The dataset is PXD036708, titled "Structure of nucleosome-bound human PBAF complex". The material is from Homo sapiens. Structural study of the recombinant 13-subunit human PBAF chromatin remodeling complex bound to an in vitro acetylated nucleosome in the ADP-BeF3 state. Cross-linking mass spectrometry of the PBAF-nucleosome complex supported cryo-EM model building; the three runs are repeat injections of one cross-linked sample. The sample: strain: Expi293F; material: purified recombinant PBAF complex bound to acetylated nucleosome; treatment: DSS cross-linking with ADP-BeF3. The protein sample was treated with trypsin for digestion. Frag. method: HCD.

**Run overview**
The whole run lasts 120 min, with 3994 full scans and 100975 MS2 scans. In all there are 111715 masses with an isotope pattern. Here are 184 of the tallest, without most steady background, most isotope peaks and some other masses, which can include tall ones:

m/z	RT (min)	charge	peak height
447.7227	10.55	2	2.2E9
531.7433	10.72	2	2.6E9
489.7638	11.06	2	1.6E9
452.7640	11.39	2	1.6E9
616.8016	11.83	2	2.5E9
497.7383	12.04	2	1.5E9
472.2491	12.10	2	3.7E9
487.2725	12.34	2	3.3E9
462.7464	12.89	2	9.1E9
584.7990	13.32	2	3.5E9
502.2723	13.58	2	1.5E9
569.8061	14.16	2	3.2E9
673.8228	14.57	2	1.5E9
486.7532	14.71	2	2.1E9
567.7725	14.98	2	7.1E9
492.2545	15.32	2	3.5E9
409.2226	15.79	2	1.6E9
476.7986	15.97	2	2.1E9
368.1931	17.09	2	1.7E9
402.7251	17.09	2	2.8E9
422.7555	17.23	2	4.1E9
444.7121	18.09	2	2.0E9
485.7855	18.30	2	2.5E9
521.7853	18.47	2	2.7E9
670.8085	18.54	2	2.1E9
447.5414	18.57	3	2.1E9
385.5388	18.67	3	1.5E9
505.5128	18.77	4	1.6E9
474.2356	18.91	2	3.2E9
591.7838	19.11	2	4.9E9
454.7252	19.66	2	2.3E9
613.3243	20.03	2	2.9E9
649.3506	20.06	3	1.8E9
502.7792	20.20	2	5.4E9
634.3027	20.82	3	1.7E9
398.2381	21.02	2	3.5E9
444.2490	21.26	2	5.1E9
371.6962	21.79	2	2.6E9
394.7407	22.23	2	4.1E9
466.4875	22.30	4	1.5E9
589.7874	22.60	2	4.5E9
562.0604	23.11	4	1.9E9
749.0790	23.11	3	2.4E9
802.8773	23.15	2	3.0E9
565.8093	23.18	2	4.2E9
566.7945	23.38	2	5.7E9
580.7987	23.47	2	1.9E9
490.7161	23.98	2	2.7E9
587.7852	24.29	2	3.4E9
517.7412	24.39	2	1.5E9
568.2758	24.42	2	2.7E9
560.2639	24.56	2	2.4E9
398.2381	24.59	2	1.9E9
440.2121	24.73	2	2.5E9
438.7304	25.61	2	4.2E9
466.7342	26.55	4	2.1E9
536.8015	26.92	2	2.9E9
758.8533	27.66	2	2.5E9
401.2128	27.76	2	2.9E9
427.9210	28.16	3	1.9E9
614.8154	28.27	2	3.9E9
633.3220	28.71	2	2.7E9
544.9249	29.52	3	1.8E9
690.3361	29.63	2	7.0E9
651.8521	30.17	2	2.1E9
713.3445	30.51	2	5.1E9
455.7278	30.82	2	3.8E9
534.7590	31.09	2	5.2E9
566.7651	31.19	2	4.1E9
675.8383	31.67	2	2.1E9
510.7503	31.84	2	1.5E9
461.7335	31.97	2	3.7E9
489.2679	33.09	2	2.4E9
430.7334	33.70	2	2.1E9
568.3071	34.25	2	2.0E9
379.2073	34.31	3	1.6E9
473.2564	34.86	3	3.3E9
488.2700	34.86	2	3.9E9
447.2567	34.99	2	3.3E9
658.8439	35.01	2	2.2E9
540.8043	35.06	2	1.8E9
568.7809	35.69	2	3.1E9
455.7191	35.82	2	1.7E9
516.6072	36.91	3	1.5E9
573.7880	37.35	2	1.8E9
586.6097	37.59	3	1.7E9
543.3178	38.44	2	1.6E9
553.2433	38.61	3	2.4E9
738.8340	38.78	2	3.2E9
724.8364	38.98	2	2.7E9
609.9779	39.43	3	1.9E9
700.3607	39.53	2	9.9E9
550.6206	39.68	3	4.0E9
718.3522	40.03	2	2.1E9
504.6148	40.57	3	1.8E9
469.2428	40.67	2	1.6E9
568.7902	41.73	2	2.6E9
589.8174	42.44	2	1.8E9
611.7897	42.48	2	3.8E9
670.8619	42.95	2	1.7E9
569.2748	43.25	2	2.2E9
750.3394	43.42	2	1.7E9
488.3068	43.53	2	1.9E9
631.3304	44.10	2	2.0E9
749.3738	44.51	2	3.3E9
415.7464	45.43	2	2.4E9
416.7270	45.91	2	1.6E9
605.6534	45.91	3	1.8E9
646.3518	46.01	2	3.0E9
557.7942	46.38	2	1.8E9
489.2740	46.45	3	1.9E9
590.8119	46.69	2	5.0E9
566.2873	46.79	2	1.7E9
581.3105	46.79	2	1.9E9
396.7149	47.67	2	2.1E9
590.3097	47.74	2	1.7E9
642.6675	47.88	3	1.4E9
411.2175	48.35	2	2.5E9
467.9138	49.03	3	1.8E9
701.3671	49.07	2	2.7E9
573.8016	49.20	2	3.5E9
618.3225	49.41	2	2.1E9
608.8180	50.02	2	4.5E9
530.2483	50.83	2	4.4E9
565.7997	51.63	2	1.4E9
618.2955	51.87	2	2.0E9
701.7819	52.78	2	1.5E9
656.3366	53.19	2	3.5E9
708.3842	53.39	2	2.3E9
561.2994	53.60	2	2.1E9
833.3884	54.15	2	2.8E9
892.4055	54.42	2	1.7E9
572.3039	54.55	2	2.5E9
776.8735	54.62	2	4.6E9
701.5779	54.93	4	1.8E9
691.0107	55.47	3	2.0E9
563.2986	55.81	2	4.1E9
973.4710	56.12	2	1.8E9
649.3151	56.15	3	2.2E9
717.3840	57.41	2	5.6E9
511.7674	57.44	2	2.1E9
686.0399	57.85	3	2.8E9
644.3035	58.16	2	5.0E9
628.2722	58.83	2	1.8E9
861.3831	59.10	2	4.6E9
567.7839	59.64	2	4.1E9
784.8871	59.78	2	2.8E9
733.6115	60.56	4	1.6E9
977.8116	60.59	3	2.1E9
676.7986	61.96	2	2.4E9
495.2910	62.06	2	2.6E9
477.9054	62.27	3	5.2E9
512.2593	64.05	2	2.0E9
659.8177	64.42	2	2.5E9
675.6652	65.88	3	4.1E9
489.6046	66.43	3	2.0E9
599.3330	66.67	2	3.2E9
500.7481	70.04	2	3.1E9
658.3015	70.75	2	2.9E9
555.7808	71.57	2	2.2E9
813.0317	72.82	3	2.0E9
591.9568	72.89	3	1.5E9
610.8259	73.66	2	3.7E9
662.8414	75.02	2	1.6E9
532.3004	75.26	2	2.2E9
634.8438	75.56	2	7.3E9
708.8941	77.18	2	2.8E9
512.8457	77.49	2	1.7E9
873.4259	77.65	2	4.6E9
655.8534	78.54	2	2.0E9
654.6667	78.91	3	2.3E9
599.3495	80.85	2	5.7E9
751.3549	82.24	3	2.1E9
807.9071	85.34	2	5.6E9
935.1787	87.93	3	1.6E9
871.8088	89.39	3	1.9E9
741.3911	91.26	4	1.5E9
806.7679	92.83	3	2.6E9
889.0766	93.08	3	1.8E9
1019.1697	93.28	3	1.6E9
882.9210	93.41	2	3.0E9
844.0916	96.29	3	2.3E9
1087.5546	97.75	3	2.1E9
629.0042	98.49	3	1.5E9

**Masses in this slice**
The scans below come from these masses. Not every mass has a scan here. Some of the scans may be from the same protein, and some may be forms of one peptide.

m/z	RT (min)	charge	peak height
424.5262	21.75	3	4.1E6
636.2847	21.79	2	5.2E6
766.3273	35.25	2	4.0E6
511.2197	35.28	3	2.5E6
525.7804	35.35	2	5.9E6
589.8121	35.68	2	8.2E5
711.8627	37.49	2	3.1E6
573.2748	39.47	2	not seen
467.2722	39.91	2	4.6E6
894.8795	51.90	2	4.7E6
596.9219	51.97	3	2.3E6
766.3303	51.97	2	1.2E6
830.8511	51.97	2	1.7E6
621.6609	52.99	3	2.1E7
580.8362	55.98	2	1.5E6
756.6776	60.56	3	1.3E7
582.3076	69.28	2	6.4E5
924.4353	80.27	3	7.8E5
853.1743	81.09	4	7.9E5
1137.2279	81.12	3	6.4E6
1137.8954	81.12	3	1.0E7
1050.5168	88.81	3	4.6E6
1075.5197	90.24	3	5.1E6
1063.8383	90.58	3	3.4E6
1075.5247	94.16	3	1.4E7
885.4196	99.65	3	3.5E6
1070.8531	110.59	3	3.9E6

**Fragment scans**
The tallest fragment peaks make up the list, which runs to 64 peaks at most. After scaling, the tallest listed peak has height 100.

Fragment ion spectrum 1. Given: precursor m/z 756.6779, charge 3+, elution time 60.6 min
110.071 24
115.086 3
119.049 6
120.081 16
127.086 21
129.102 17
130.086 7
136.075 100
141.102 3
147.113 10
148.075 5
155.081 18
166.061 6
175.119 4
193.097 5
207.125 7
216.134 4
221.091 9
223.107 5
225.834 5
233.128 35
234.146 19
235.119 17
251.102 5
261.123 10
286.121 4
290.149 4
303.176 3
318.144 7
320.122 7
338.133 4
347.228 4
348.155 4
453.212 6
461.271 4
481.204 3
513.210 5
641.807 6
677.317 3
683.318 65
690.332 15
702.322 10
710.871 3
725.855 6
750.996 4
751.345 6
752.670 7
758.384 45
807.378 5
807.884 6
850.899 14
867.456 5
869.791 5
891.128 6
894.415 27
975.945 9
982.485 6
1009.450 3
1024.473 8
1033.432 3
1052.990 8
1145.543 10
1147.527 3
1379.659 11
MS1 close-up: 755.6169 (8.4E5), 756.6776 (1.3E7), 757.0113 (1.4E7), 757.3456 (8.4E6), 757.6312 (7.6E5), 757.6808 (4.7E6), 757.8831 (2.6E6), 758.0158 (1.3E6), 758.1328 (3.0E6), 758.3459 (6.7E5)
Ranked matches:
1. YGPYSSYAPHYDSTFANISK, 0.99
Peak labels: 110.07 (Imm-H); 120.08 (Imm-F); 127.09 (int. GP-CO); 129.10 (y1-H2O); 130.09 (y1-NH3); 136.08 (Imm-Y); 147.11 (y1); 155.08 (int. GP); 193.10 (a2); 207.13 (int. PH-CO); 216.13 (y2-H2O); 221.09 (b2); 223.11 (int. YS-CO); 233.13 (int. PY-CO); 234.15 (y2); 235.12 (int. PH); 251.10 (int. YS); 261.12 (int. PY); 290.15 (a3); 318.14 (b3); 320.12 (int. YSS-H2O); 338.13 (int. YSS); 347.23 (y3); 348.16 (int. PYS); 453.21 (a4); 461.27 (y4); 481.20 (b4); 513.21 (int. PHYD); 641.81 (y11 2+); 683.32 (y18 3+); 690.33 (y12 2+); 702.32 (y19 3+); 725.86 (y13 2+); 751.00 (parent-NH3 3+); 807.38 (y14 2+); 807.88 (y14 2+ isotope); 850.90 (y15 2+); 867.46 (y8); 894.42 (y16 2+); 975.95 (y17 2+); 982.49 (y9); 1024.47 (y18 2+); 1052.99 (y19 2+); 1145.54 (y10); 1379.66 (y12)

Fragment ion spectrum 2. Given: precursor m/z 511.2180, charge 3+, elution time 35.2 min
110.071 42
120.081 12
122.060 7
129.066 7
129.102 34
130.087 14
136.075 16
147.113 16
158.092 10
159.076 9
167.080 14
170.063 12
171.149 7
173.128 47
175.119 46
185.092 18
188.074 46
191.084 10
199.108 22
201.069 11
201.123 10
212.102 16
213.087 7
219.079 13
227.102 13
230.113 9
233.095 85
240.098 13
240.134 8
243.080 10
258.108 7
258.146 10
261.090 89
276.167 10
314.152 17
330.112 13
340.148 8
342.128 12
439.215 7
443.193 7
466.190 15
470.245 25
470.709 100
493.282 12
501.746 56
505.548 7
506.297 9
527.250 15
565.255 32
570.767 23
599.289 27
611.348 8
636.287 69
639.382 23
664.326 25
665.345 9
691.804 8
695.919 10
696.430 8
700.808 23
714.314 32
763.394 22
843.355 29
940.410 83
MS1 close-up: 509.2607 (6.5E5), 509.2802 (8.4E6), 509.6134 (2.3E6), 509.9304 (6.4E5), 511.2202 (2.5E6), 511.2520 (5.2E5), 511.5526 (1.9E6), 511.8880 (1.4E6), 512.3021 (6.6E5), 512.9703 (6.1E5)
Ranked matches:
1. MEMSLPEDEGHTR, 0.90
Peak labels: 110.07 (Imm-H); 158.09 (y1-NH3); 173.13 (int. SL-CO); 175.12 (y1); 191.08 (int. MS-CO); 199.11 (int. PE-CO); 201.07 (int. MS-H2O); 201.12 (int. SL); 219.08 (int. MS); 227.10 (int. PE); 233.10 (a2); 243.08 (b2-H2O); 261.09 (b2); 276.17 (y2); 342.13 (int. PED); 470.25 (y4); 470.71 (y8 2+); 505.55 (parent-NH3 3+); 527.25 (y9 2+); 570.77 (y10 2+); 599.29 (y5); 636.29 (y11 2+); 691.80 (y12-H2O 2+); 700.81 (y12 2+); 714.31 (y6); 843.36 (y7); 940.41 (y8)

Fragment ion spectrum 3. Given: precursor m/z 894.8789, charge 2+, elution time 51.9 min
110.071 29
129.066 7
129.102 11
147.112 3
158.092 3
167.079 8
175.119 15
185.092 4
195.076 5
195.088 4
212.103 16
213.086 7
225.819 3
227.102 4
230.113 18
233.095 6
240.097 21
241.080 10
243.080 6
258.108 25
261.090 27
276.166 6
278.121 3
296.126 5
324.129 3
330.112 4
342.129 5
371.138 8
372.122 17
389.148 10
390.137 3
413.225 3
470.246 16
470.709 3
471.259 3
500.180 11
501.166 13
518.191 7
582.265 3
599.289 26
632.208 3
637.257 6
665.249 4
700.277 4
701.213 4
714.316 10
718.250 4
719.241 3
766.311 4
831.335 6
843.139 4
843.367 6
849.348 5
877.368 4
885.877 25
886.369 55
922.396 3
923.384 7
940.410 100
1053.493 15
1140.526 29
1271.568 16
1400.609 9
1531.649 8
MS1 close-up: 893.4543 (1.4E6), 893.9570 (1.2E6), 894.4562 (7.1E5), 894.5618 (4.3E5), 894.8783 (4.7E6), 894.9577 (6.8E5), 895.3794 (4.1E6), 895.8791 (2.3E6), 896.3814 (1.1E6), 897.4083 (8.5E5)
Against scan 2, the neutral mass is about 257.11 Da heavier. The peaks in common include that scan's y1, y2, y4, y5, y6, y8 and y8 2+. Shifted by that mass: that scan's b2 to 518.19 (b4 here).
Ranked matches:
1. QEMEMSLPEDEGHTR, 0.99
Peak labels: 110.07 (Imm-H); 158.09 (y1-NH3); 175.12 (y1); 195.09 (int. GH); 227.10 (int. PE); 230.11 (a2); 233.10 (int. EM-CO); 240.10 (b2-H2O); 241.08 (b2-NH3); 243.08 (int. EM-H2O); 258.11 (b2); 261.09 (int. EM); 276.17 (y2); 324.13 (int. EGH); 342.13 (int. PED); 371.14 (b3-H2O); 372.12 (b3-NH3); 389.15 (b3); 413.23 (y3); 470.25 (y4); 470.71 (y8 2+); 500.18 (b4-H2O); 501.17 (b4-NH3); 518.19 (b4); 582.27 (y5-NH3); 599.29 (y5); 632.21 (b5-NH3); 665.25 (int. PEDEGH); 714.32 (y6); 718.25 (b6-H2O); 719.24 (b6-NH3); 831.34 (b7-H2O); 849.35 (b7); 885.88 (parent-H2O 2+); 886.37 (parent-NH3 2+); 922.40 (y8-H2O); 923.38 (y8-NH3); 940.41 (y8); 1053.49 (y9); 1140.53 (y10); 1271.57 (y11); 1400.61 (y12); 1531.65 (y13)

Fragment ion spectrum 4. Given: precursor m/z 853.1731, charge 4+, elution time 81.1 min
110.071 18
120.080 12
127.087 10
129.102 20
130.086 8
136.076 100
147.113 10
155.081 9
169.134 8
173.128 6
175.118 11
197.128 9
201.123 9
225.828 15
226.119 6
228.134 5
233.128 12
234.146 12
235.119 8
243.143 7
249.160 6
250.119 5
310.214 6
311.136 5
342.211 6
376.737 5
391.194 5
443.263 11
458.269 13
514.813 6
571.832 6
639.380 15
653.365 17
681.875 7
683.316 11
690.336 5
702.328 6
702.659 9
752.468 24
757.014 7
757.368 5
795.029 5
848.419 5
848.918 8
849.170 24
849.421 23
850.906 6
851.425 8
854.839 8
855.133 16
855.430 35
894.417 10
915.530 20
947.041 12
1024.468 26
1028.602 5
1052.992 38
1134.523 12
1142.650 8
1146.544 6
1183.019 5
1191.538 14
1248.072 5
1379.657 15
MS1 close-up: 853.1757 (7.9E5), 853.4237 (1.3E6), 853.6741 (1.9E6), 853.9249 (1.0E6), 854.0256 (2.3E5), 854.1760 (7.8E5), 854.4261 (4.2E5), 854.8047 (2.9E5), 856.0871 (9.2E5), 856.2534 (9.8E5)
Relative to scan 1, this peptide measures about 1141.65 Da heavier. Recurring here: that scan's y12, y12 2+, y15 2+, y16 2+, y18 2+, y18 3+, y19 2+ and y19 3+.
Ranked matches:
1. NKVTPVLYLNYGPYSSYAPHYDSTFANISK, 0.99
Peak labels: 110.07 (Imm-H); 120.08 (Imm-F); 127.09 (int. GP-CO); 129.10 (y1-H2O); 130.09 (y1-NH3); 136.08 (Imm-Y); 147.11 (y1); 155.08 (int. GP); 169.13 (int. PV-CO); 173.13 (int. VT-CO); 197.13 (int. PV); 201.12 (int. VT); 226.12 (b2-NH3); 228.13 (int. LN); 234.15 (y2); 235.12 (int. PH); 243.14 (b2); 310.21 (int. PVL); 342.21 (b3); 376.74 (b7 2+); 443.26 (b4); 458.27 (b8 2+); 514.81 (b9 2+); 571.83 (b10 2+); 639.38 (b6); 653.37 (b11 2+); 681.88 (b12 2+); 683.32 (y18 3+); 690.34 (y12 2+); 702.33 (y19 3+); 702.66 (y19 3+ isotope); 752.47 (b7); 848.42 (b22 3+); 848.92 (parent-NH3 4+); 849.17 (parent-NH3 4+ isotope); 849.42 (parent-NH3 4+ 2nd isotope); 850.91 (y15 2+); 894.42 (y16 2+); 915.53 (b8); 1024.47 (y18 2+); 1028.60 (b9); 1052.99 (y19 2+); 1134.52 (y20 2+); 1142.65 (b10); 1183.02 (y21-NH3 2+); 1191.54 (y21 2+); 1248.07 (y22 2+); 1379.66 (y12)

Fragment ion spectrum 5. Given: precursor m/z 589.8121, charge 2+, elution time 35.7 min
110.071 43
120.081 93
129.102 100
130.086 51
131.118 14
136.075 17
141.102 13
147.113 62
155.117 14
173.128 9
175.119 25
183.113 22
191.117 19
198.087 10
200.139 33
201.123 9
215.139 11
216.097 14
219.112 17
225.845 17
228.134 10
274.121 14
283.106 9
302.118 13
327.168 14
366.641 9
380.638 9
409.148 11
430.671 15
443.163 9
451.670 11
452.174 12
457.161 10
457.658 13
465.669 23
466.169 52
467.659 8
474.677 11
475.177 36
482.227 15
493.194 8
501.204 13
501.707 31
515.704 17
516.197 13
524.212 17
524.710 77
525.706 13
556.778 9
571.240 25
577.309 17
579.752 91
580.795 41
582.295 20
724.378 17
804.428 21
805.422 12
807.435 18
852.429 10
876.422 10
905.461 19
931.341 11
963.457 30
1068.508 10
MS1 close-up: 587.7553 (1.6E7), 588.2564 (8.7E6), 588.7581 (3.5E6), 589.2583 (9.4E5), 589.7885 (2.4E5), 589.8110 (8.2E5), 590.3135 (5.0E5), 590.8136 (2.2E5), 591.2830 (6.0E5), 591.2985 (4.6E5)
Ranked matches:
1. QSGVNTLQGFK, 0.35
Peak labels: 120.08 (Imm-F); 129.10 (y1-H2O); 130.09 (y1-NH3); 147.11 (y1); 198.09 (b2-H2O); 216.10 (b2); 580.80 (parent-H2O 2+); 807.44 (y7)

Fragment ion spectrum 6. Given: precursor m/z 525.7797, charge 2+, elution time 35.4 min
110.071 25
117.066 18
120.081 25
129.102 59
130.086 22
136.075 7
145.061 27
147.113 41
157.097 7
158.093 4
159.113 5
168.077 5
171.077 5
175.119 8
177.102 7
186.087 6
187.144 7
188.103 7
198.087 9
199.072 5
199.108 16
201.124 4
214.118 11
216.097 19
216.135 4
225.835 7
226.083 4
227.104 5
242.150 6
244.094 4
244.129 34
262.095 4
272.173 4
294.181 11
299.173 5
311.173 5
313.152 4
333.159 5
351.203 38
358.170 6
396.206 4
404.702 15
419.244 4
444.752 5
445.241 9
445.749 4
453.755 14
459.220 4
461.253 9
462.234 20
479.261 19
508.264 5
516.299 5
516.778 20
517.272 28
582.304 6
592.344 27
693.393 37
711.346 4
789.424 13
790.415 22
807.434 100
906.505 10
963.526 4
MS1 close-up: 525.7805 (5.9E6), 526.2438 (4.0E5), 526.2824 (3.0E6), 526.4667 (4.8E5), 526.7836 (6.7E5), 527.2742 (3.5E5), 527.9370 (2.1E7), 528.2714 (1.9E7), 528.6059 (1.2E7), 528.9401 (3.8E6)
Ranked matches:
1. SGVNTLQGFK, 0.99
Peak labels: 117.07 (a2); 120.08 (Imm-F); 129.10 (y1-H2O); 130.09 (y1-NH3); 145.06 (b2); 147.11 (y1); 157.10 (int. GV); 158.09 (int. QG-CO); 186.09 (int. QG); 188.10 (int. NT-CO); 198.09 (int. NT-H2O); 214.12 (int. VN); 216.10 (int. NT); 216.14 (a3); 242.15 (int. LQ); 244.13 (b3); 294.18 (y2); 299.17 (int. LQG); 351.20 (y3); 358.17 (b4); 444.75 (y8-H2O 2+); 445.24 (y8-NH3 2+); 453.76 (y8 2+); 459.22 (b5); 461.25 (y4-H2O); 462.23 (y4-NH3); 479.26 (y4); 516.78 (parent-H2O 2+); 517.27 (parent-NH3 2+); 592.34 (y5); 693.39 (y6); 789.42 (y7-H2O); 790.42 (y7-NH3); 807.43 (y7); 906.51 (y8); 963.53 (y9)

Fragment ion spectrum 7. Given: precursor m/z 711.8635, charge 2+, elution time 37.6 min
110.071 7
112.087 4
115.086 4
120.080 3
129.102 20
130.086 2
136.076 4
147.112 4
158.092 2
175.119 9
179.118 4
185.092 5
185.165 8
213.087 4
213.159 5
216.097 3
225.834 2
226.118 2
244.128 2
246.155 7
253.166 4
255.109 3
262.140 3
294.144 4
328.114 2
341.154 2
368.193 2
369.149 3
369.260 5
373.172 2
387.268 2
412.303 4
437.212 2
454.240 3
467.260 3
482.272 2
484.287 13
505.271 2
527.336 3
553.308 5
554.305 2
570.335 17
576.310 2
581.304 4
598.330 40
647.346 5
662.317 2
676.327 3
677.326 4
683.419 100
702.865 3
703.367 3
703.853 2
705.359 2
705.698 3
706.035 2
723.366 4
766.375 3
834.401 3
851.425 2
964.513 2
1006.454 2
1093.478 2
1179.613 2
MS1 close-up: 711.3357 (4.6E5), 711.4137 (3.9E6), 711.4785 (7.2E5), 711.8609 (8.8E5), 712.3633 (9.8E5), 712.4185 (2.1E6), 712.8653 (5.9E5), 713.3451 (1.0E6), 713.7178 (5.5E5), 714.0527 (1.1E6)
Relative to scan 6, the neutral mass is about 372.17 Da heavier. Recurring here: scan 6's b3 and y1. Shifted by that mass: scan 6's y3 to 723.37 (y6 here), y4 to 851.43 (y7 here), y5 to 964.51 (y8 here), y7 to 1179.61 (y10 here).
Ranked matches:
1. SGVNTLQGFKEDK, 0.90
Peak labels: 120.08 (Imm-F); 129.10 (y1-H2O); 130.09 (y1-NH3); 147.11 (y1); 226.12 (b3-H2O); 244.13 (b3); 262.14 (y2); 373.17 (y3-H2O); 581.30 (b11 2+); 702.87 (parent-H2O 2+); 703.37 (parent-H2O 2+ isotope); 705.36 (y6-H2O); 723.37 (y6); 834.40 (y7-NH3); 851.43 (y7); 964.51 (y8); 1179.61 (y10)

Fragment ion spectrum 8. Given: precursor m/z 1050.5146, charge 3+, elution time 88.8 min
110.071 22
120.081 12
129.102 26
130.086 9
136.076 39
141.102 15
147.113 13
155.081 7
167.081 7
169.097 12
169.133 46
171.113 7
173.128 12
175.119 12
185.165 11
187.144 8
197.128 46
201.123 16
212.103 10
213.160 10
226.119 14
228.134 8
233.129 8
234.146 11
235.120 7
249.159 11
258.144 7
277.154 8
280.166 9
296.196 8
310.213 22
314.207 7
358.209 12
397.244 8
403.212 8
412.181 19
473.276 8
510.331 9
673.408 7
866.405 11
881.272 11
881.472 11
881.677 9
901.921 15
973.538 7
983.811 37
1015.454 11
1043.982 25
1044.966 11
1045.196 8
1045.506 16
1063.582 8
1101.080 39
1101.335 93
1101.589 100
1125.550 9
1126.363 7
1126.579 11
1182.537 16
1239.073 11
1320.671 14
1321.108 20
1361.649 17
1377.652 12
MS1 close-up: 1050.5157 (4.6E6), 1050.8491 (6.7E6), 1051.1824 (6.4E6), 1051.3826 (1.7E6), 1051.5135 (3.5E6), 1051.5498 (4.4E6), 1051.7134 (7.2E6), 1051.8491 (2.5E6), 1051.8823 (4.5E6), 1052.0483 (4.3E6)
Ranked matches:
1. VTPVLYLNYGPYSSYAPHYD[-18.0106]STFANISK, 0.10
2. VTPVLYLNYGPYSSYAPHYDST[-18.0106]FANISK, 0.10
3. VTPVLYLNYGPYSSYAPHYDS[-18.0106]TFANISK, 0.10
The fragments leave the site open.
Peak labels under the best match: 110.07 (Imm-H); 120.08 (Imm-F); 129.10 (y1-H2O); 130.09 (y1-NH3); 136.08 (Imm-Y); 147.11 (y1); 173.13 (a2); 201.12 (b2); 234.15 (y2); 258.14 (y5-NH3 2+); 280.17 (b3-H2O); 310.21 (int. PVL); 397.24 (b4); 473.28 (int. PVLY); 510.33 (b5); 983.81 (y26 3+); 1043.98 (y19 2+); 1063.58 (b9); 1182.54 (y21 2+); 1239.07 (y22 2+); 1361.65 (y12)

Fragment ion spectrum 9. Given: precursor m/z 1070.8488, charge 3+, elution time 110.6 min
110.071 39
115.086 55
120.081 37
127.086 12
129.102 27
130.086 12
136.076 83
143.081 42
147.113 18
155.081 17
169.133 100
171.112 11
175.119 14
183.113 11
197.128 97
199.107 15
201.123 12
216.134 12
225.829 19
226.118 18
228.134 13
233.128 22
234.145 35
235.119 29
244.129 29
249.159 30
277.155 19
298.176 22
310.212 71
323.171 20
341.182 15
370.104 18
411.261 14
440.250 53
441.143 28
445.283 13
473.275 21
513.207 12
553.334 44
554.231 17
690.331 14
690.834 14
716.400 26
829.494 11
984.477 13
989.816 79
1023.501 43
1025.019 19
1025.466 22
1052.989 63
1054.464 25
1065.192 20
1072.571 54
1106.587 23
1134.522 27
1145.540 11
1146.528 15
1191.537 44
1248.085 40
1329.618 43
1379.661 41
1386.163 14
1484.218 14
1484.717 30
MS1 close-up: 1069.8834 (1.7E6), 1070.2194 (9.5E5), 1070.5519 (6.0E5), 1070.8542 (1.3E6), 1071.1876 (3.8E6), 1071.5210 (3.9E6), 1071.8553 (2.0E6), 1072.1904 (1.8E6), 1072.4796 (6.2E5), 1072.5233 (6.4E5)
Ranked matches:
1. [+43.0058]-VTPVLYLNYGPYSSYAPHYDSTFANISK, 0.40
Peak labels: 110.07 (Imm-H); 115.09 (a1); 120.08 (Imm-F); 127.09 (int. GP-CO); 129.10 (y1-H2O); 130.09 (y1-NH3); 136.08 (Imm-Y); 143.08 (b1); 147.11 (y1); 155.08 (int. GP); 169.13 (int. PV-CO); 171.11 (int. TP-CO); 183.11 (int. IS-H2O); 197.13 (int. PV); 199.11 (int. TP); 201.12 (int. IS); 216.13 (a2); 226.12 (b2-H2O); 228.13 (int. LN); 234.15 (y2); 235.12 (int. PH); 244.13 (b2); 249.16 (int. LY-CO); 277.16 (int. LY); 298.18 (int. TPV); 310.21 (int. PVL); 323.17 (b3-H2O); 341.18 (b3); 411.26 (int. TPVL); 440.25 (b4); 473.28 (int. PVLY); 513.21 (int. PHYD); 553.33 (b5); 690.33 (y12 2+); 690.83 (y12 2+ isotope); 716.40 (b6); 989.82 (y26 3+); 1023.50 (y27 3+); 1052.99 (y19 2+); 1106.59 (b9); 1134.52 (y20 2+); 1145.54 (y10); 1191.54 (y21 2+); 1248.09 (y22 2+); 1329.62 (y23 2+); 1379.66 (y12); 1386.16 (y24 2+); 1484.22 (y26 2+); 1484.72 (y26 2+ isotope)

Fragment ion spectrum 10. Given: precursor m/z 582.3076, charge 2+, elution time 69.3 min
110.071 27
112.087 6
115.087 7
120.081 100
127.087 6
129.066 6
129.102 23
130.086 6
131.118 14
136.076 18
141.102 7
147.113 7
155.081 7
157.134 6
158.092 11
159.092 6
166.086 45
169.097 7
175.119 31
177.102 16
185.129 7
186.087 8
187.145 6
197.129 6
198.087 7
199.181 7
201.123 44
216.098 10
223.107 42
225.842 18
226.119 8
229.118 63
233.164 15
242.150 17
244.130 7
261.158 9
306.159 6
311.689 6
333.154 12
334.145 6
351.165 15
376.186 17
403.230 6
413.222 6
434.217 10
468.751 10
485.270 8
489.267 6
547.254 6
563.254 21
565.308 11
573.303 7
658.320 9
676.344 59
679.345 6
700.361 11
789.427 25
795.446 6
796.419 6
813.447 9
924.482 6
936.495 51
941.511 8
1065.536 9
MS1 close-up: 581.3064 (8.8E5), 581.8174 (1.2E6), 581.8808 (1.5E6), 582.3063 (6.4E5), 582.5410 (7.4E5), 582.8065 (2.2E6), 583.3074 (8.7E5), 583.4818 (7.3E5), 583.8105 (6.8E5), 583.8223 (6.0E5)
Ranked matches:
1. LQSGVNTLQGF, 0.99
Peak labels: 120.08 (Imm-F); 166.09 (y1); 223.11 (y2); 226.12 (int. SGV-H2O); 242.15 (b2); 244.13 (int. SGV); 333.15 (y3-H2O); 351.17 (y3); 485.27 (b5); 573.30 (parent-H2O 2+); 679.35 (y6); 700.36 (b7); 796.42 (b8-NH3); 813.45 (b8); 924.48 (b9-NH3); 941.51 (b9)

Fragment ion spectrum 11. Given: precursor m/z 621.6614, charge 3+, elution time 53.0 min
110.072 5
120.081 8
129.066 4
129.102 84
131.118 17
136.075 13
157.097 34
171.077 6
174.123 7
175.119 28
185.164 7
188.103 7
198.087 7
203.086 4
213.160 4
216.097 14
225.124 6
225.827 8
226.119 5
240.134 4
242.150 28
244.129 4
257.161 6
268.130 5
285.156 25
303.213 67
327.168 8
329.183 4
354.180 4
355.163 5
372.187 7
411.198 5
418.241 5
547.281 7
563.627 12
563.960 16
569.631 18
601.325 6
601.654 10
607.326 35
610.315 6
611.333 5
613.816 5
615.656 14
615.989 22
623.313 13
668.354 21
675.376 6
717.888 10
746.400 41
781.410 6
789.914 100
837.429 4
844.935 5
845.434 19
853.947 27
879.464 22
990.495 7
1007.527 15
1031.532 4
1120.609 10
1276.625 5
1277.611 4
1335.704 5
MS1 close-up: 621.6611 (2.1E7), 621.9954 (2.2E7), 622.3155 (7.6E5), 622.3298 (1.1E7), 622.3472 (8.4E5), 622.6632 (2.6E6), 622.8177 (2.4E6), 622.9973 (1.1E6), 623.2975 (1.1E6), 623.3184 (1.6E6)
Ranked matches:
1. [+43.0058]-LQSGVNTLQGFKEDKR, 0.85
Peak labels: 120.08 (Imm-F); 129.10 (a1); 157.10 (b1); 175.12 (y1); 188.10 (int. QS-CO); 198.09 (int. QS-H2O); 216.10 (int. QS); 242.15 (int. LQ); 244.13 (int. DK); 257.16 (a2); 268.13 (b2-NH3); 285.16 (b2); 303.21 (y2); 329.18 (int. NTL); 354.18 (b3-H2O); 355.16 (b3-NH3); 372.19 (b3); 411.20 (b4-H2O); 418.24 (y3); 547.28 (y4); 569.63 (y15 3+); 611.33 (y10 2+); 615.66 (parent-H2O 3+); 615.99 (parent-NH3 3+); 668.35 (y11 2+); 675.38 (y5); 717.89 (y12 2+); 746.40 (y13 2+); 789.91 (y14 2+); 844.94 (b15 2+); 845.43 (y15-NH3 2+); 853.95 (y15 2+); 879.46 (y7); 990.50 (y8-NH3); 1007.53 (y8); 1120.61 (y9); 1335.70 (y11)

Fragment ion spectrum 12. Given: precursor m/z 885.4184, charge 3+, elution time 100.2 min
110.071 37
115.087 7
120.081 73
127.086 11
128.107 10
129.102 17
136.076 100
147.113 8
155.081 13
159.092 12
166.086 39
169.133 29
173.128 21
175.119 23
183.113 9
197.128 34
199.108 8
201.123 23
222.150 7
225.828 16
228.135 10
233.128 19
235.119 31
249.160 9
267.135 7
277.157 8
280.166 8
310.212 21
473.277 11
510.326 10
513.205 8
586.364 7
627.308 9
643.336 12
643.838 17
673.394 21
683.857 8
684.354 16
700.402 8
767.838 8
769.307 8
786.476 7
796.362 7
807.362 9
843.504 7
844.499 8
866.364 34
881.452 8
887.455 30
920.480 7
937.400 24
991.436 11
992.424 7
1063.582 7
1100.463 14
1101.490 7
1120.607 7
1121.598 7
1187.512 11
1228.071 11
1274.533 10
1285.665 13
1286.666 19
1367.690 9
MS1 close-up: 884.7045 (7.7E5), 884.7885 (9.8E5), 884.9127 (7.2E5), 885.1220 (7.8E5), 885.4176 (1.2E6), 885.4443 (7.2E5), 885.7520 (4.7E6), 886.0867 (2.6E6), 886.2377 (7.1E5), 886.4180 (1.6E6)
Ranked matches:
1. VTPVLYLNYGPYSSYAPHYDSTF, 0.99
Peak labels: 110.07 (Imm-H); 120.08 (Imm-F); 127.09 (int. GP-CO); 136.08 (Imm-Y); 155.08 (int. GP); 166.09 (y1); 169.13 (int. PV-CO); 173.13 (a2); 183.11 (b2-H2O); 197.13 (int. PV); 199.11 (int. TP); 201.12 (b2); 228.14 (int. LN); 235.12 (int. PH); 249.16 (int. LY-CO); 267.14 (y2); 277.16 (int. LY); 280.17 (b3-H2O); 310.21 (int. PVL); 473.28 (int. PVLY); 510.33 (b5); 513.21 (int. PHYD); 586.36 (int. PVLYL); 673.39 (b6); 700.40 (int. PVLYLN); 767.84 (y13 2+); 769.31 (y6); 786.48 (b7); 866.36 (y7); 937.40 (y8); 991.44 (y17 2+); 1063.58 (b9); 1100.46 (y9); 1120.61 (b10); 1187.51 (y10); 1274.53 (y11)

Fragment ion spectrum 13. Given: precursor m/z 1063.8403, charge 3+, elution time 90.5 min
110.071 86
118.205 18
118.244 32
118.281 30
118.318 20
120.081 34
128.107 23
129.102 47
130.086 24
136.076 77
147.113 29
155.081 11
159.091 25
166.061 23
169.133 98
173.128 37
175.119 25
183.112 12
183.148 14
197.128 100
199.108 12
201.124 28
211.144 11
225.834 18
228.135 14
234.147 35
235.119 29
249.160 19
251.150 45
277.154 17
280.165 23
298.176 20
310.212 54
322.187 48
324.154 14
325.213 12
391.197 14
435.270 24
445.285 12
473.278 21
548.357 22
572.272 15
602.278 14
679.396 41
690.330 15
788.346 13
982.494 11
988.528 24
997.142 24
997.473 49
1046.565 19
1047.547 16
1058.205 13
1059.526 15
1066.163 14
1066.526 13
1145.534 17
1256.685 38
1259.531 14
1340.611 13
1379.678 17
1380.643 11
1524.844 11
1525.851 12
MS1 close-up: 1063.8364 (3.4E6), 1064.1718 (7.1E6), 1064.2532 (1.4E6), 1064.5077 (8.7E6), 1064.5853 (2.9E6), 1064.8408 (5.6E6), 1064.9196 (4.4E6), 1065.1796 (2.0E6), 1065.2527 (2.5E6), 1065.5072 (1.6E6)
Ranked matches: no confident match

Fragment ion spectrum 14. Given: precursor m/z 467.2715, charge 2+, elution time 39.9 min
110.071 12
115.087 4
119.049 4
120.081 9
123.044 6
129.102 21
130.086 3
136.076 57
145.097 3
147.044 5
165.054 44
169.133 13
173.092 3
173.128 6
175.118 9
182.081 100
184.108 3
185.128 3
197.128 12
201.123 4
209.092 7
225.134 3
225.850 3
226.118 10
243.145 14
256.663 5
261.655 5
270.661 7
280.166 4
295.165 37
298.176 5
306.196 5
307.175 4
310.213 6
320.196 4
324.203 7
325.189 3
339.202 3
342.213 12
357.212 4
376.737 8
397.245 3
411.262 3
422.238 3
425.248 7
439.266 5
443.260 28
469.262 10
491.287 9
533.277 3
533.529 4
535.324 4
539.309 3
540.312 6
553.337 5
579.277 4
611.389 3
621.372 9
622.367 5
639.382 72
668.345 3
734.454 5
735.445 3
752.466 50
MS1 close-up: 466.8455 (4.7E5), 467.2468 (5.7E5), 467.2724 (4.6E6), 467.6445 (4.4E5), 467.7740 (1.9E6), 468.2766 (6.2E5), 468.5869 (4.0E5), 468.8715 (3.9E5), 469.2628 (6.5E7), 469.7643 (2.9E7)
Compared with scan 4, this peptide measures about 2476.13 Da lighter. Shared peaks include scan 4's b2, b3, b4, b6, b7 and b7 2+.
Ranked matches:
1. NKVTPVLY, 0.99
Peak labels: 136.08 (Imm-Y); 169.13 (int. PV-CO); 173.13 (int. VT-CO); 182.08 (y1); 197.13 (int. PV); 201.12 (int. VT); 225.13 (b2-H2O); 226.12 (b2-NH3); 243.15 (b2); 261.66 (b5-H2O 2+); 270.66 (b5 2+); 280.17 (int. VTP-H2O); 295.17 (y2); 298.18 (int. VTP); 310.21 (int. PVL); 320.20 (b6 2+); 324.20 (b3-H2O); 325.19 (b3-NH3); 342.21 (b3); 376.74 (b7 2+); 397.25 (int. VTPV); 411.26 (int. TPVL); 425.25 (b4-H2O); 443.26 (b4); 491.29 (y4); 540.31 (b5); 611.39 (a6); 621.37 (b6-H2O); 639.38 (b6); 734.45 (b7-H2O); 735.45 (b7-NH3); 752.47 (b7)

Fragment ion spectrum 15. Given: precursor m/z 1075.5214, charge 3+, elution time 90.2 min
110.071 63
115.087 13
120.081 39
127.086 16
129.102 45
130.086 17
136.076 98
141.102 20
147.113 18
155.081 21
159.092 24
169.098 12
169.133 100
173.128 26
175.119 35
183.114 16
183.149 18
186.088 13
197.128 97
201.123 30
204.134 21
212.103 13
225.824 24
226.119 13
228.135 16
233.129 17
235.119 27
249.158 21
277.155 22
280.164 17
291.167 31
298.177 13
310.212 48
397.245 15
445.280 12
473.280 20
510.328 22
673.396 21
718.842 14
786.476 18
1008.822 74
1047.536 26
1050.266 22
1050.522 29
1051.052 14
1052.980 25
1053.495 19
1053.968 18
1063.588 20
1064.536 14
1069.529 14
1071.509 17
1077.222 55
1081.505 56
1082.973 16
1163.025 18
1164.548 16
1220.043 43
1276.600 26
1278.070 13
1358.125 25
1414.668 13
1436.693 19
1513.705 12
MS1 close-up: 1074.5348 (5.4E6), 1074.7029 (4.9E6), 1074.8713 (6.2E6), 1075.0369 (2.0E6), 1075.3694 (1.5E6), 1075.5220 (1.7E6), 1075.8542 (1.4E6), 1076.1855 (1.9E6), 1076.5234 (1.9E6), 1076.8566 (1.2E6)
Ranked matches:
1. VTPVLYLNYGPYSSYAPH[+57.0215]YDSTFANISK, 0.20
2. VTPVLYLNYGPYSSYAPHYDSTFANISK[+57.0215], 0.10
3. VTPVLYLNYGPYSSYAPHYD[+57.0215]STFANISK, 0.05
The fragments leave the site open.
Peak labels under the best match: 110.07 (Imm-H); 120.08 (Imm-F); 129.10 (y1-H2O); 130.09 (y1-NH3); 136.08 (Imm-Y); 147.11 (y1); 173.13 (a2); 183.11 (b2-H2O); 201.12 (b2); 280.16 (b3-H2O); 298.18 (b3); 310.21 (int. PVL); 397.25 (b4); 473.28 (int. PVLY); 510.33 (b5); 673.40 (b6); 718.84 (y12 2+); 786.48 (b7); 1008.82 (y26 3+); 1052.98 (y18 2+); 1063.59 (b9); 1069.53 (parent-H2O 3+); 1081.51 (y19 2+); 1163.03 (y20 2+); 1220.04 (y21 2+); 1276.60 (y22 2+); 1358.13 (y23 2+); 1414.67 (y24 2+); 1436.69 (y12)

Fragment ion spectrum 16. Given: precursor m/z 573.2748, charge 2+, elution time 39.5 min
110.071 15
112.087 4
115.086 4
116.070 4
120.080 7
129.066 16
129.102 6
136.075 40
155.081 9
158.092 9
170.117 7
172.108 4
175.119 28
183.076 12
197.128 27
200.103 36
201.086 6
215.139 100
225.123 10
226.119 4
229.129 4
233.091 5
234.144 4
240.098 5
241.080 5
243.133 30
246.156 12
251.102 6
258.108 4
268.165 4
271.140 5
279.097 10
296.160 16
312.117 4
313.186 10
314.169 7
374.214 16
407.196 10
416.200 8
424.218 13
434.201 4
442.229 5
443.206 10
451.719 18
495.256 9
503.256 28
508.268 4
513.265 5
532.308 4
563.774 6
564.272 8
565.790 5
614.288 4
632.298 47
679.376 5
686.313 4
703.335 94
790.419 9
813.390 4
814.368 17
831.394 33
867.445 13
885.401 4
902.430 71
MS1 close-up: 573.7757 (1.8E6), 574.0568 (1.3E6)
Ranked matches:
1. YDSTFANISK, 0.65
Peak labels: 120.08 (Imm-F); 129.10 (y1-H2O); 136.08 (Imm-Y); 234.14 (y2); 251.10 (a2); 279.10 (b2); 532.31 (y5); 564.27 (parent-H2O 2+); 679.38 (y6)

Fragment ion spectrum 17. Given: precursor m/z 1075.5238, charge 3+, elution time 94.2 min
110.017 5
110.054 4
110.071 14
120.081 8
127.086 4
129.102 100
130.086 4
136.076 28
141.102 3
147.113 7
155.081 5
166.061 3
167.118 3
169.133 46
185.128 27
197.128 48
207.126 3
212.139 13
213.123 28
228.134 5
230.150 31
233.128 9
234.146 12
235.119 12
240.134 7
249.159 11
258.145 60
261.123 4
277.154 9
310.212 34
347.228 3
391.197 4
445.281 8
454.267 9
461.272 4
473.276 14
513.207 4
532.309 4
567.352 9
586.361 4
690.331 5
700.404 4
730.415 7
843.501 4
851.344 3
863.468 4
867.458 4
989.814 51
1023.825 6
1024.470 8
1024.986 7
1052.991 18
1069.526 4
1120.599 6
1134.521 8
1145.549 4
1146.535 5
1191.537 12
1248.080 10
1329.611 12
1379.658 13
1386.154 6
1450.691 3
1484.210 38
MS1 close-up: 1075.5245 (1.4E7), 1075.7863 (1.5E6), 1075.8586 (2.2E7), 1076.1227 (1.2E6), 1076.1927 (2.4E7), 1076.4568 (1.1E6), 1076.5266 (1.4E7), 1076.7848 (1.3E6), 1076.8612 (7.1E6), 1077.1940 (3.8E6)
Relative to scan 4, this peptide measures about 185.11 Da lighter. Recurring here: that scan's y2, y12, y12 2+, y18 2+, y19 2+, y20 2+, y21 2+ and y22 2+. Shifted by that mass: that scan's b4 to 258.15 (b2 here), b6 to 454.27 (b4 here), b7 to 567.35 (b5 here), b8 to 730.42 (b6 here), b9 to 843.50 (b7 here).
Ranked matches:
1. [+57.0215]-VTPVLYLNYGPYSSYAPHYDSTFANISK, 0.65
Peak labels: 110.07 (Imm-H); 120.08 (Imm-F); 127.09 (int. GP-CO); 129.10 (a1); 130.09 (y1-NH3); 136.08 (Imm-Y); 147.11 (y1); 155.08 (int. GP); 169.13 (int. PV-CO); 197.13 (int. PV); 207.13 (int. PH-CO); 228.13 (int. LN); 230.15 (a2); 233.13 (int. PY-CO); 234.15 (y2); 235.12 (int. PH); 240.13 (b2-H2O); 249.16 (int. LY-CO); 258.15 (b2); 261.12 (int. PY); 277.15 (int. LY); 310.21 (int. PVL); 347.23 (y3); 391.20 (int. YLN); 454.27 (b4); 461.27 (y4); 473.28 (int. PVLY); 513.21 (int. PHYD); 532.31 (y5); 567.35 (b5); 586.36 (int. PVLYL); 690.33 (y12 2+); 700.40 (int. PVLYLN); 730.42 (b6); 843.50 (b7); 867.46 (y8); 989.81 (y26 3+); 1024.47 (y18 2+); 1052.99 (y19 2+); 1069.53 (parent-H2O 3+); 1120.60 (b9); 1134.52 (y20 2+); 1145.55 (y10); 1191.54 (y21 2+); 1248.08 (y22 2+); 1329.61 (y23 2+); 1379.66 (y12); 1386.15 (y24 2+); 1450.69 (y13); 1484.21 (y26 2+)

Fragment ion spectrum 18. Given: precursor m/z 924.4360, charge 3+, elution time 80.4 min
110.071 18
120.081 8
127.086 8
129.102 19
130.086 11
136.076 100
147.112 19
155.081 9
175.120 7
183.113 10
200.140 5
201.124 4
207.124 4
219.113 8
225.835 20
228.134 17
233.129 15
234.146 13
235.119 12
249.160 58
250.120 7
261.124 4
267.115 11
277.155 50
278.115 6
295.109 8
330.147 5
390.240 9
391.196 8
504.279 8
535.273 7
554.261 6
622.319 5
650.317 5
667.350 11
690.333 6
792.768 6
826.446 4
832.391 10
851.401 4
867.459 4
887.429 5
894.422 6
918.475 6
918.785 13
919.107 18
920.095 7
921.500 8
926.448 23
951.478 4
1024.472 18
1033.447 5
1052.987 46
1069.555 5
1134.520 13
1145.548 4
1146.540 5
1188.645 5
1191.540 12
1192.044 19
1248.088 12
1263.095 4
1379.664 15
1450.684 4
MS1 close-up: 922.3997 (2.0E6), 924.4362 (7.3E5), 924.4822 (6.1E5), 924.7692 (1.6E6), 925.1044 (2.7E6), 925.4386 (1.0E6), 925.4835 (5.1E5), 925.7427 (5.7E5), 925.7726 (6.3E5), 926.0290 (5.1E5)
Compared with scan 1, the neutral mass is about 503.27 Da heavier. The peaks in common include that scan's y2, y8, y10, y12, y12 2+, y16 2+, y18 2+ and y19 2+.
Ranked matches:
1. LYLNYGPYSSYAPHYDSTFANISK, 0.99
Peak labels: 110.07 (Imm-H); 120.08 (Imm-F); 127.09 (int. GP-CO); 129.10 (y1-H2O); 130.09 (y1-NH3); 136.08 (Imm-Y); 147.11 (y1); 155.08 (int. GP); 183.11 (int. IS-H2O); 200.14 (int. LN-CO); 201.12 (int. IS); 207.12 (int. PH-CO); 219.11 (int. FA); 228.13 (int. LN); 233.13 (int. PY-CO); 234.15 (y2); 235.12 (int. PH); 249.16 (a2); 250.12 (int. NY-CO); 261.12 (int. PY); 277.16 (b2); 278.12 (int. NY); 390.24 (b3); 391.20 (int. YLN); 504.28 (b4); 554.26 (int. YLNY); 650.32 (b5-NH3); 667.35 (b5); 690.33 (y12 2+); 832.39 (y22 3+); 867.46 (y8); 894.42 (y16 2+); 1024.47 (y18 2+); 1052.99 (y19 2+); 1134.52 (y20 2+); 1145.55 (y10); 1191.54 (y21 2+); 1192.04 (y21 2+ isotope); 1248.09 (y22 2+); 1379.66 (y12); 1450.68 (y13)

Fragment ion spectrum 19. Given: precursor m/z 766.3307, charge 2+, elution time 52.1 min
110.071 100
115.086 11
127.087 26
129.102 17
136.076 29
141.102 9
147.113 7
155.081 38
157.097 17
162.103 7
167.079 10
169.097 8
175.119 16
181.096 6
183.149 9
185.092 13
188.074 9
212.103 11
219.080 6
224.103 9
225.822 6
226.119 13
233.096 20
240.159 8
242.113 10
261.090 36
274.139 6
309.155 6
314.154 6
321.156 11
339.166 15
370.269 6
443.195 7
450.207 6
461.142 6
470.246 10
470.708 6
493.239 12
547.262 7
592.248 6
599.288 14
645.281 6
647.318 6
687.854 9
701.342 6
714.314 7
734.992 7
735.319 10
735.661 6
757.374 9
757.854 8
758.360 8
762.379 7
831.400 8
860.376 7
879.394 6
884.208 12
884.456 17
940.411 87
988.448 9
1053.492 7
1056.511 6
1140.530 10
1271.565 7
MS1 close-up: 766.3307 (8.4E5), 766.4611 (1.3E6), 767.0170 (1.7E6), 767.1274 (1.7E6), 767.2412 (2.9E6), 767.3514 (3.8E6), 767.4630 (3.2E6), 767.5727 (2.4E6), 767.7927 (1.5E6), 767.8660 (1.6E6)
Same neutral mass as scan 2, at another charge, but 17 min later. Shared peaks include scan 2's b2, y1, y4, y5, y6, y8 and y8 2+.
Ranked matches:
1. MEMSLPEDEGHTR, 0.99
Peak labels: 110.07 (Imm-H); 175.12 (y1); 233.10 (a2); 261.09 (b2); 470.25 (y4); 470.71 (y8 2+); 592.25 (b5); 599.29 (y5); 714.31 (y6); 940.41 (y8); 1053.49 (y9); 1140.53 (y10); 1271.57 (y11)

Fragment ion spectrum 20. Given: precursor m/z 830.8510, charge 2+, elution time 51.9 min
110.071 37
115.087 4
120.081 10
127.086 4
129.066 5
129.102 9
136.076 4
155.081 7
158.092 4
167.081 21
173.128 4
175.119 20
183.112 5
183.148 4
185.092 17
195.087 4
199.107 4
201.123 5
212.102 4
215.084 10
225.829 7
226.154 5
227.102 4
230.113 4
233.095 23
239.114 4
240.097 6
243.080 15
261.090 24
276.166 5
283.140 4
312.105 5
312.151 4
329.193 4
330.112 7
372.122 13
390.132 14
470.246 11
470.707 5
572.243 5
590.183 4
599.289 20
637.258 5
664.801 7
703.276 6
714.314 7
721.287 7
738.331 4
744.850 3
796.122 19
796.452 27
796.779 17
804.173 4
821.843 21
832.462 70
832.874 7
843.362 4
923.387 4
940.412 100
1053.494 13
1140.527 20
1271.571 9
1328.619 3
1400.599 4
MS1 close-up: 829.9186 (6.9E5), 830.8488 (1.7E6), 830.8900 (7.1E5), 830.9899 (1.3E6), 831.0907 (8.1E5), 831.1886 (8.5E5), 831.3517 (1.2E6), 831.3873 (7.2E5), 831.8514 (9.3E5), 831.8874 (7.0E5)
Compared with scan 3, the neutral mass is about 128.06 Da lighter. Recurring here: scan 3's y5, y6, y8, y8 2+, y9, y10, y11 and y12. Shifted by that mass: that scan's b3 to 261.09 (b2 here), b4 to 390.13 (b3 here), b7 to 721.29 (b6 here).
Ranked matches:
1. EMEMSLPEDEGHTR, 0.99
Peak labels: 110.07 (Imm-H); 158.09 (y1-NH3); 173.13 (int. SL-CO); 175.12 (y1); 183.11 (int. SL-H2O); 195.09 (int. GH); 199.11 (int. PE-CO); 201.12 (int. SL); 227.10 (int. PE); 233.10 (a2); 239.11 (int. HT); 243.08 (b2-H2O); 261.09 (b2); 276.17 (y2); 372.12 (b3-H2O); 390.13 (b3); 470.25 (y4); 470.71 (y8 2+); 599.29 (y5); 703.28 (b6-H2O); 714.31 (y6); 721.29 (b6); 821.84 (parent-H2O 2+); 843.36 (y7); 923.39 (y8-NH3); 940.41 (y8); 1053.49 (y9); 1140.53 (y10); 1271.57 (y11); 1400.60 (y12)

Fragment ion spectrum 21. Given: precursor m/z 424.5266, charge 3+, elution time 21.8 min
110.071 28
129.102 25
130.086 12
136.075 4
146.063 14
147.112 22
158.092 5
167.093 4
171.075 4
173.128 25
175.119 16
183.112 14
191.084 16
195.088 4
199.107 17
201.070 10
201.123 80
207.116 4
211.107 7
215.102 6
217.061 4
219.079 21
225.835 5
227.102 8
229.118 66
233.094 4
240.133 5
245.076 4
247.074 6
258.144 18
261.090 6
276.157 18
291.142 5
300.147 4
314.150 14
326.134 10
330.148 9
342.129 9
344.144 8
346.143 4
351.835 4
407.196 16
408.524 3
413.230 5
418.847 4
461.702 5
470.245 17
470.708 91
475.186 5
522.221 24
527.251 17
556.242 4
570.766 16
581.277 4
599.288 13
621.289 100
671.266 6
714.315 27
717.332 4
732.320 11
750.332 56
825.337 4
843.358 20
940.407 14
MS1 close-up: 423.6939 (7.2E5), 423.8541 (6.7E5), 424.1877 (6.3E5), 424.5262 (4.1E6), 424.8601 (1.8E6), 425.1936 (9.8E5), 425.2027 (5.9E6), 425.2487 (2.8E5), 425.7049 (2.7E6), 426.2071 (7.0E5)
Relative to scan 2, the neutral mass is about 260.07 Da lighter. Recurring here: scan 2's y4, y5, y6, y7, y8, y8 2+, y9 2+ and y10 2+.
Ranked matches:
1. MSLPEDEGHTR, 0.99
Peak labels: 110.07 (Imm-H); 158.09 (y1-NH3); 175.12 (y1); 191.08 (a2); 201.07 (b2-H2O); 207.12 (y3 2+); 219.08 (b2); 291.14 (y5-H2O 2+); 300.15 (y5 2+); 314.15 (b3-H2O); 342.13 (int. PED); 351.84 (y9 3+); 418.85 (parent-NH3 3+); 461.70 (y8-H2O 2+); 470.25 (y4); 470.71 (y8 2+); 527.25 (y9 2+); 570.77 (y10 2+); 581.28 (y5-H2O); 599.29 (y5); 714.32 (y6); 843.36 (y7); 940.41 (y8)

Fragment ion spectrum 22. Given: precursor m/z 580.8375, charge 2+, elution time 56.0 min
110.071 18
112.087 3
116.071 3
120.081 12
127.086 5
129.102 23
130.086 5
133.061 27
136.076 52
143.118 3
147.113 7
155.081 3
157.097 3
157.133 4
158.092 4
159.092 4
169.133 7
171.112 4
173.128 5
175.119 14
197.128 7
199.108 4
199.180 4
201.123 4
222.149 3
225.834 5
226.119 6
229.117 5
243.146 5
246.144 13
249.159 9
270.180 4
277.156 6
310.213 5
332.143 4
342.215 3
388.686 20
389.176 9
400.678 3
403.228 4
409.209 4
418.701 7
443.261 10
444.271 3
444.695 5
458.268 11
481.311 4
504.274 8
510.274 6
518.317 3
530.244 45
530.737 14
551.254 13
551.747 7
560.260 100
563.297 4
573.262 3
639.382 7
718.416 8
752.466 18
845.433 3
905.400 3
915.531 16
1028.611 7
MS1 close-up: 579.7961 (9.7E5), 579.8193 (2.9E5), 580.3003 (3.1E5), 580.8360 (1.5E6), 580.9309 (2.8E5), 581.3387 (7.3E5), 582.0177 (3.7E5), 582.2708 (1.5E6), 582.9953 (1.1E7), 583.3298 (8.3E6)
Compared with scan 14, this peptide measures about 227.13 Da heavier. Recurring here: that scan's b2, b3, b4, b6 and b7. Moved by the same mass: that scan's y1 to 409.21 (y3 here), y4 to 718.42 (y6 here).
Ranked matches:
1. NKVTPVLYLN, 0.99
Peak labels: 133.06 (y1); 136.08 (Imm-Y); 226.12 (b2-NH3); 229.12 (y2-NH3); 243.15 (b2); 246.14 (y2); 310.21 (int. PVL); 342.22 (b3); 409.21 (y3); 443.26 (b4); 458.27 (b8 2+); 639.38 (b6); 718.42 (y6); 752.47 (b7); 915.53 (b8); 1028.61 (b9)

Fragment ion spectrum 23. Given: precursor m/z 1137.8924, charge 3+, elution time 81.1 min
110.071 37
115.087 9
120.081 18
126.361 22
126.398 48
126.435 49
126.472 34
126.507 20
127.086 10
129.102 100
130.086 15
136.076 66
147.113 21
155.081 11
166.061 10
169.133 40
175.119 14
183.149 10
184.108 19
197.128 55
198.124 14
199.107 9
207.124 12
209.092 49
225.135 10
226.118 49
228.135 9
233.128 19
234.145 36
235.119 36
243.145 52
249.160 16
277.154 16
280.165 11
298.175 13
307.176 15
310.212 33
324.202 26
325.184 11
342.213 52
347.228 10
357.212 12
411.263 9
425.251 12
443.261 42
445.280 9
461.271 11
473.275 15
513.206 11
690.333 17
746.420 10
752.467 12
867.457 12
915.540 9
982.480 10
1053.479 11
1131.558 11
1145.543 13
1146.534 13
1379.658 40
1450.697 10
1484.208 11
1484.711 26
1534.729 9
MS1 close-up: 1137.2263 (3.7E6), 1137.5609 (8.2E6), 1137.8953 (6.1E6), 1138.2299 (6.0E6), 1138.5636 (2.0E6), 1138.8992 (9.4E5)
Ranked matches:
1. NKVTPVLYLNYGPYSSYAPHYDSTFANISK at M+2, 0.70
2. NKVTPVLYLN[+0.9840]YGPYSSYAPHYDSTFANISK at M+1, 0.20
Deamidation and a 13C precursor both add about 1 Da.
Peak labels under the best match: 110.07 (Imm-H); 120.08 (Imm-F); 127.09 (int. GP-CO); 129.10 (y1-H2O); 130.09 (y1-NH3); 136.08 (Imm-Y); 147.11 (y1); 155.08 (int. GP); 169.13 (int. PV-CO); 197.13 (int. PV); 199.11 (int. TP); 207.12 (int. PH-CO); 225.14 (b2-H2O); 226.12 (b2-NH3); 228.14 (int. LN); 234.15 (y2); 235.12 (int. PH); 243.15 (b2); 249.16 (int. LY-CO); 277.15 (int. LY); 280.17 (int. VTP-H2O); 298.18 (int. VTP); 310.21 (int. PVL); 324.20 (b3-H2O); 325.18 (b3-NH3); 342.21 (b3); 347.23 (y3); 411.26 (int. TPVL); 425.25 (b4-H2O); 443.26 (b4); 461.27 (y4); 473.28 (int. PVLY); 513.21 (int. PHYD); 690.33 (y12 2+); 752.47 (b7); 867.46 (y8); 982.48 (y9); 1131.56 (parent-NH3 3+); 1145.54 (y10); 1379.66 (y12); 1450.70 (y13); 1484.21 (y26 2+); 1484.71 (y26 2+ isotope); 1534.73 (y27 2+)

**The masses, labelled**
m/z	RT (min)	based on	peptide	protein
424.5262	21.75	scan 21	MSLPEDEGHTR	BRD7
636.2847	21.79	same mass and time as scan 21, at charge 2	MSLPEDEGHTR	BRD7
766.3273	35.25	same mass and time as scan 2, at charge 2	MEMSLPEDEGHTR	BRD7
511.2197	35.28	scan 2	MEMSLPEDEGHTR	BRD7
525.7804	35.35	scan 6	SGVNTLQGFK	BRD7
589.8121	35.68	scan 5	QSGVNTLQGFK (only a guess)	BRD7, if the peptide is right
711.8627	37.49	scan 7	SGVNTLQGFKEDK	BRD7
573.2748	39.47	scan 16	YDSTFANISK (uncertain)	BRD7, if the peptide is right
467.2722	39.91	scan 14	NKVTPVLY	BRD7
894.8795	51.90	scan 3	QEMEMSLPEDEGHTR	BRD7
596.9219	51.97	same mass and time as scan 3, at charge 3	QEMEMSLPEDEGHTR	BRD7
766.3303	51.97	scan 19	MEMSLPEDEGHTR	BRD7
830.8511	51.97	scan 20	EMEMSLPEDEGHTR	BRD7
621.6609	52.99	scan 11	[+43.0058]-LQSGVNTLQGFKEDKR	BRD7
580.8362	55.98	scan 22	NKVTPVLYLN	BRD7
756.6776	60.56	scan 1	YGPYSSYAPHYDSTFANISK	BRD7
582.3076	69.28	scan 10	LQSGVNTLQGF	BRD7
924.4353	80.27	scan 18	LYLNYGPYSSYAPHYDSTFANISK	BRD7
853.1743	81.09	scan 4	NKVTPVLYLNYGPYSSYAPHYDSTFANISK	BRD7
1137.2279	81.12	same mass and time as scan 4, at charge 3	NKVTPVLYLNYGPYSSYAPHYDSTFANISK	BRD7
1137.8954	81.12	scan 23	NKVTPVLYLNYGPYSSYAPHYDSTFANISK at M+2 (uncertain)	BRD7
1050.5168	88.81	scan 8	VTPVLYLNYGPYSSYAPHYD[-18.0106]STFANISK (only a guess)	BRD7, if the peptide is right
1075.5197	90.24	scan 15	VTPVLYLNYGPYSSYAPH[+57.0215]YDSTFANISK (only a guess)	BRD7, if the peptide is right
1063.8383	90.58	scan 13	unlabelled	-
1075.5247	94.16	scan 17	[+57.0215]-VTPVLYLNYGPYSSYAPHYDSTFANISK (uncertain)	BRD7, if the peptide is right
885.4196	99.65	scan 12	VTPVLYLNYGPYSSYAPHYDSTF	BRD7
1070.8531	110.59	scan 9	[+43.0058]-VTPVLYLNYGPYSSYAPHYDSTFANISK (only a guess)	BRD7, if the peptide is right

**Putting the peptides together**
- Scans 1, 2, 3, 4, 6, 7, 10, 11, 12, 14, 18, 19, 20, 21, 22 and 23: 14 peptides of Bromodomain-containing protein 7 (BRD7, Q9NPI1). These scans cover residues 378-423 and 477-491 of its 651 residues. Scans 5, 8, 9, 15, 16 and 17 may belong here too.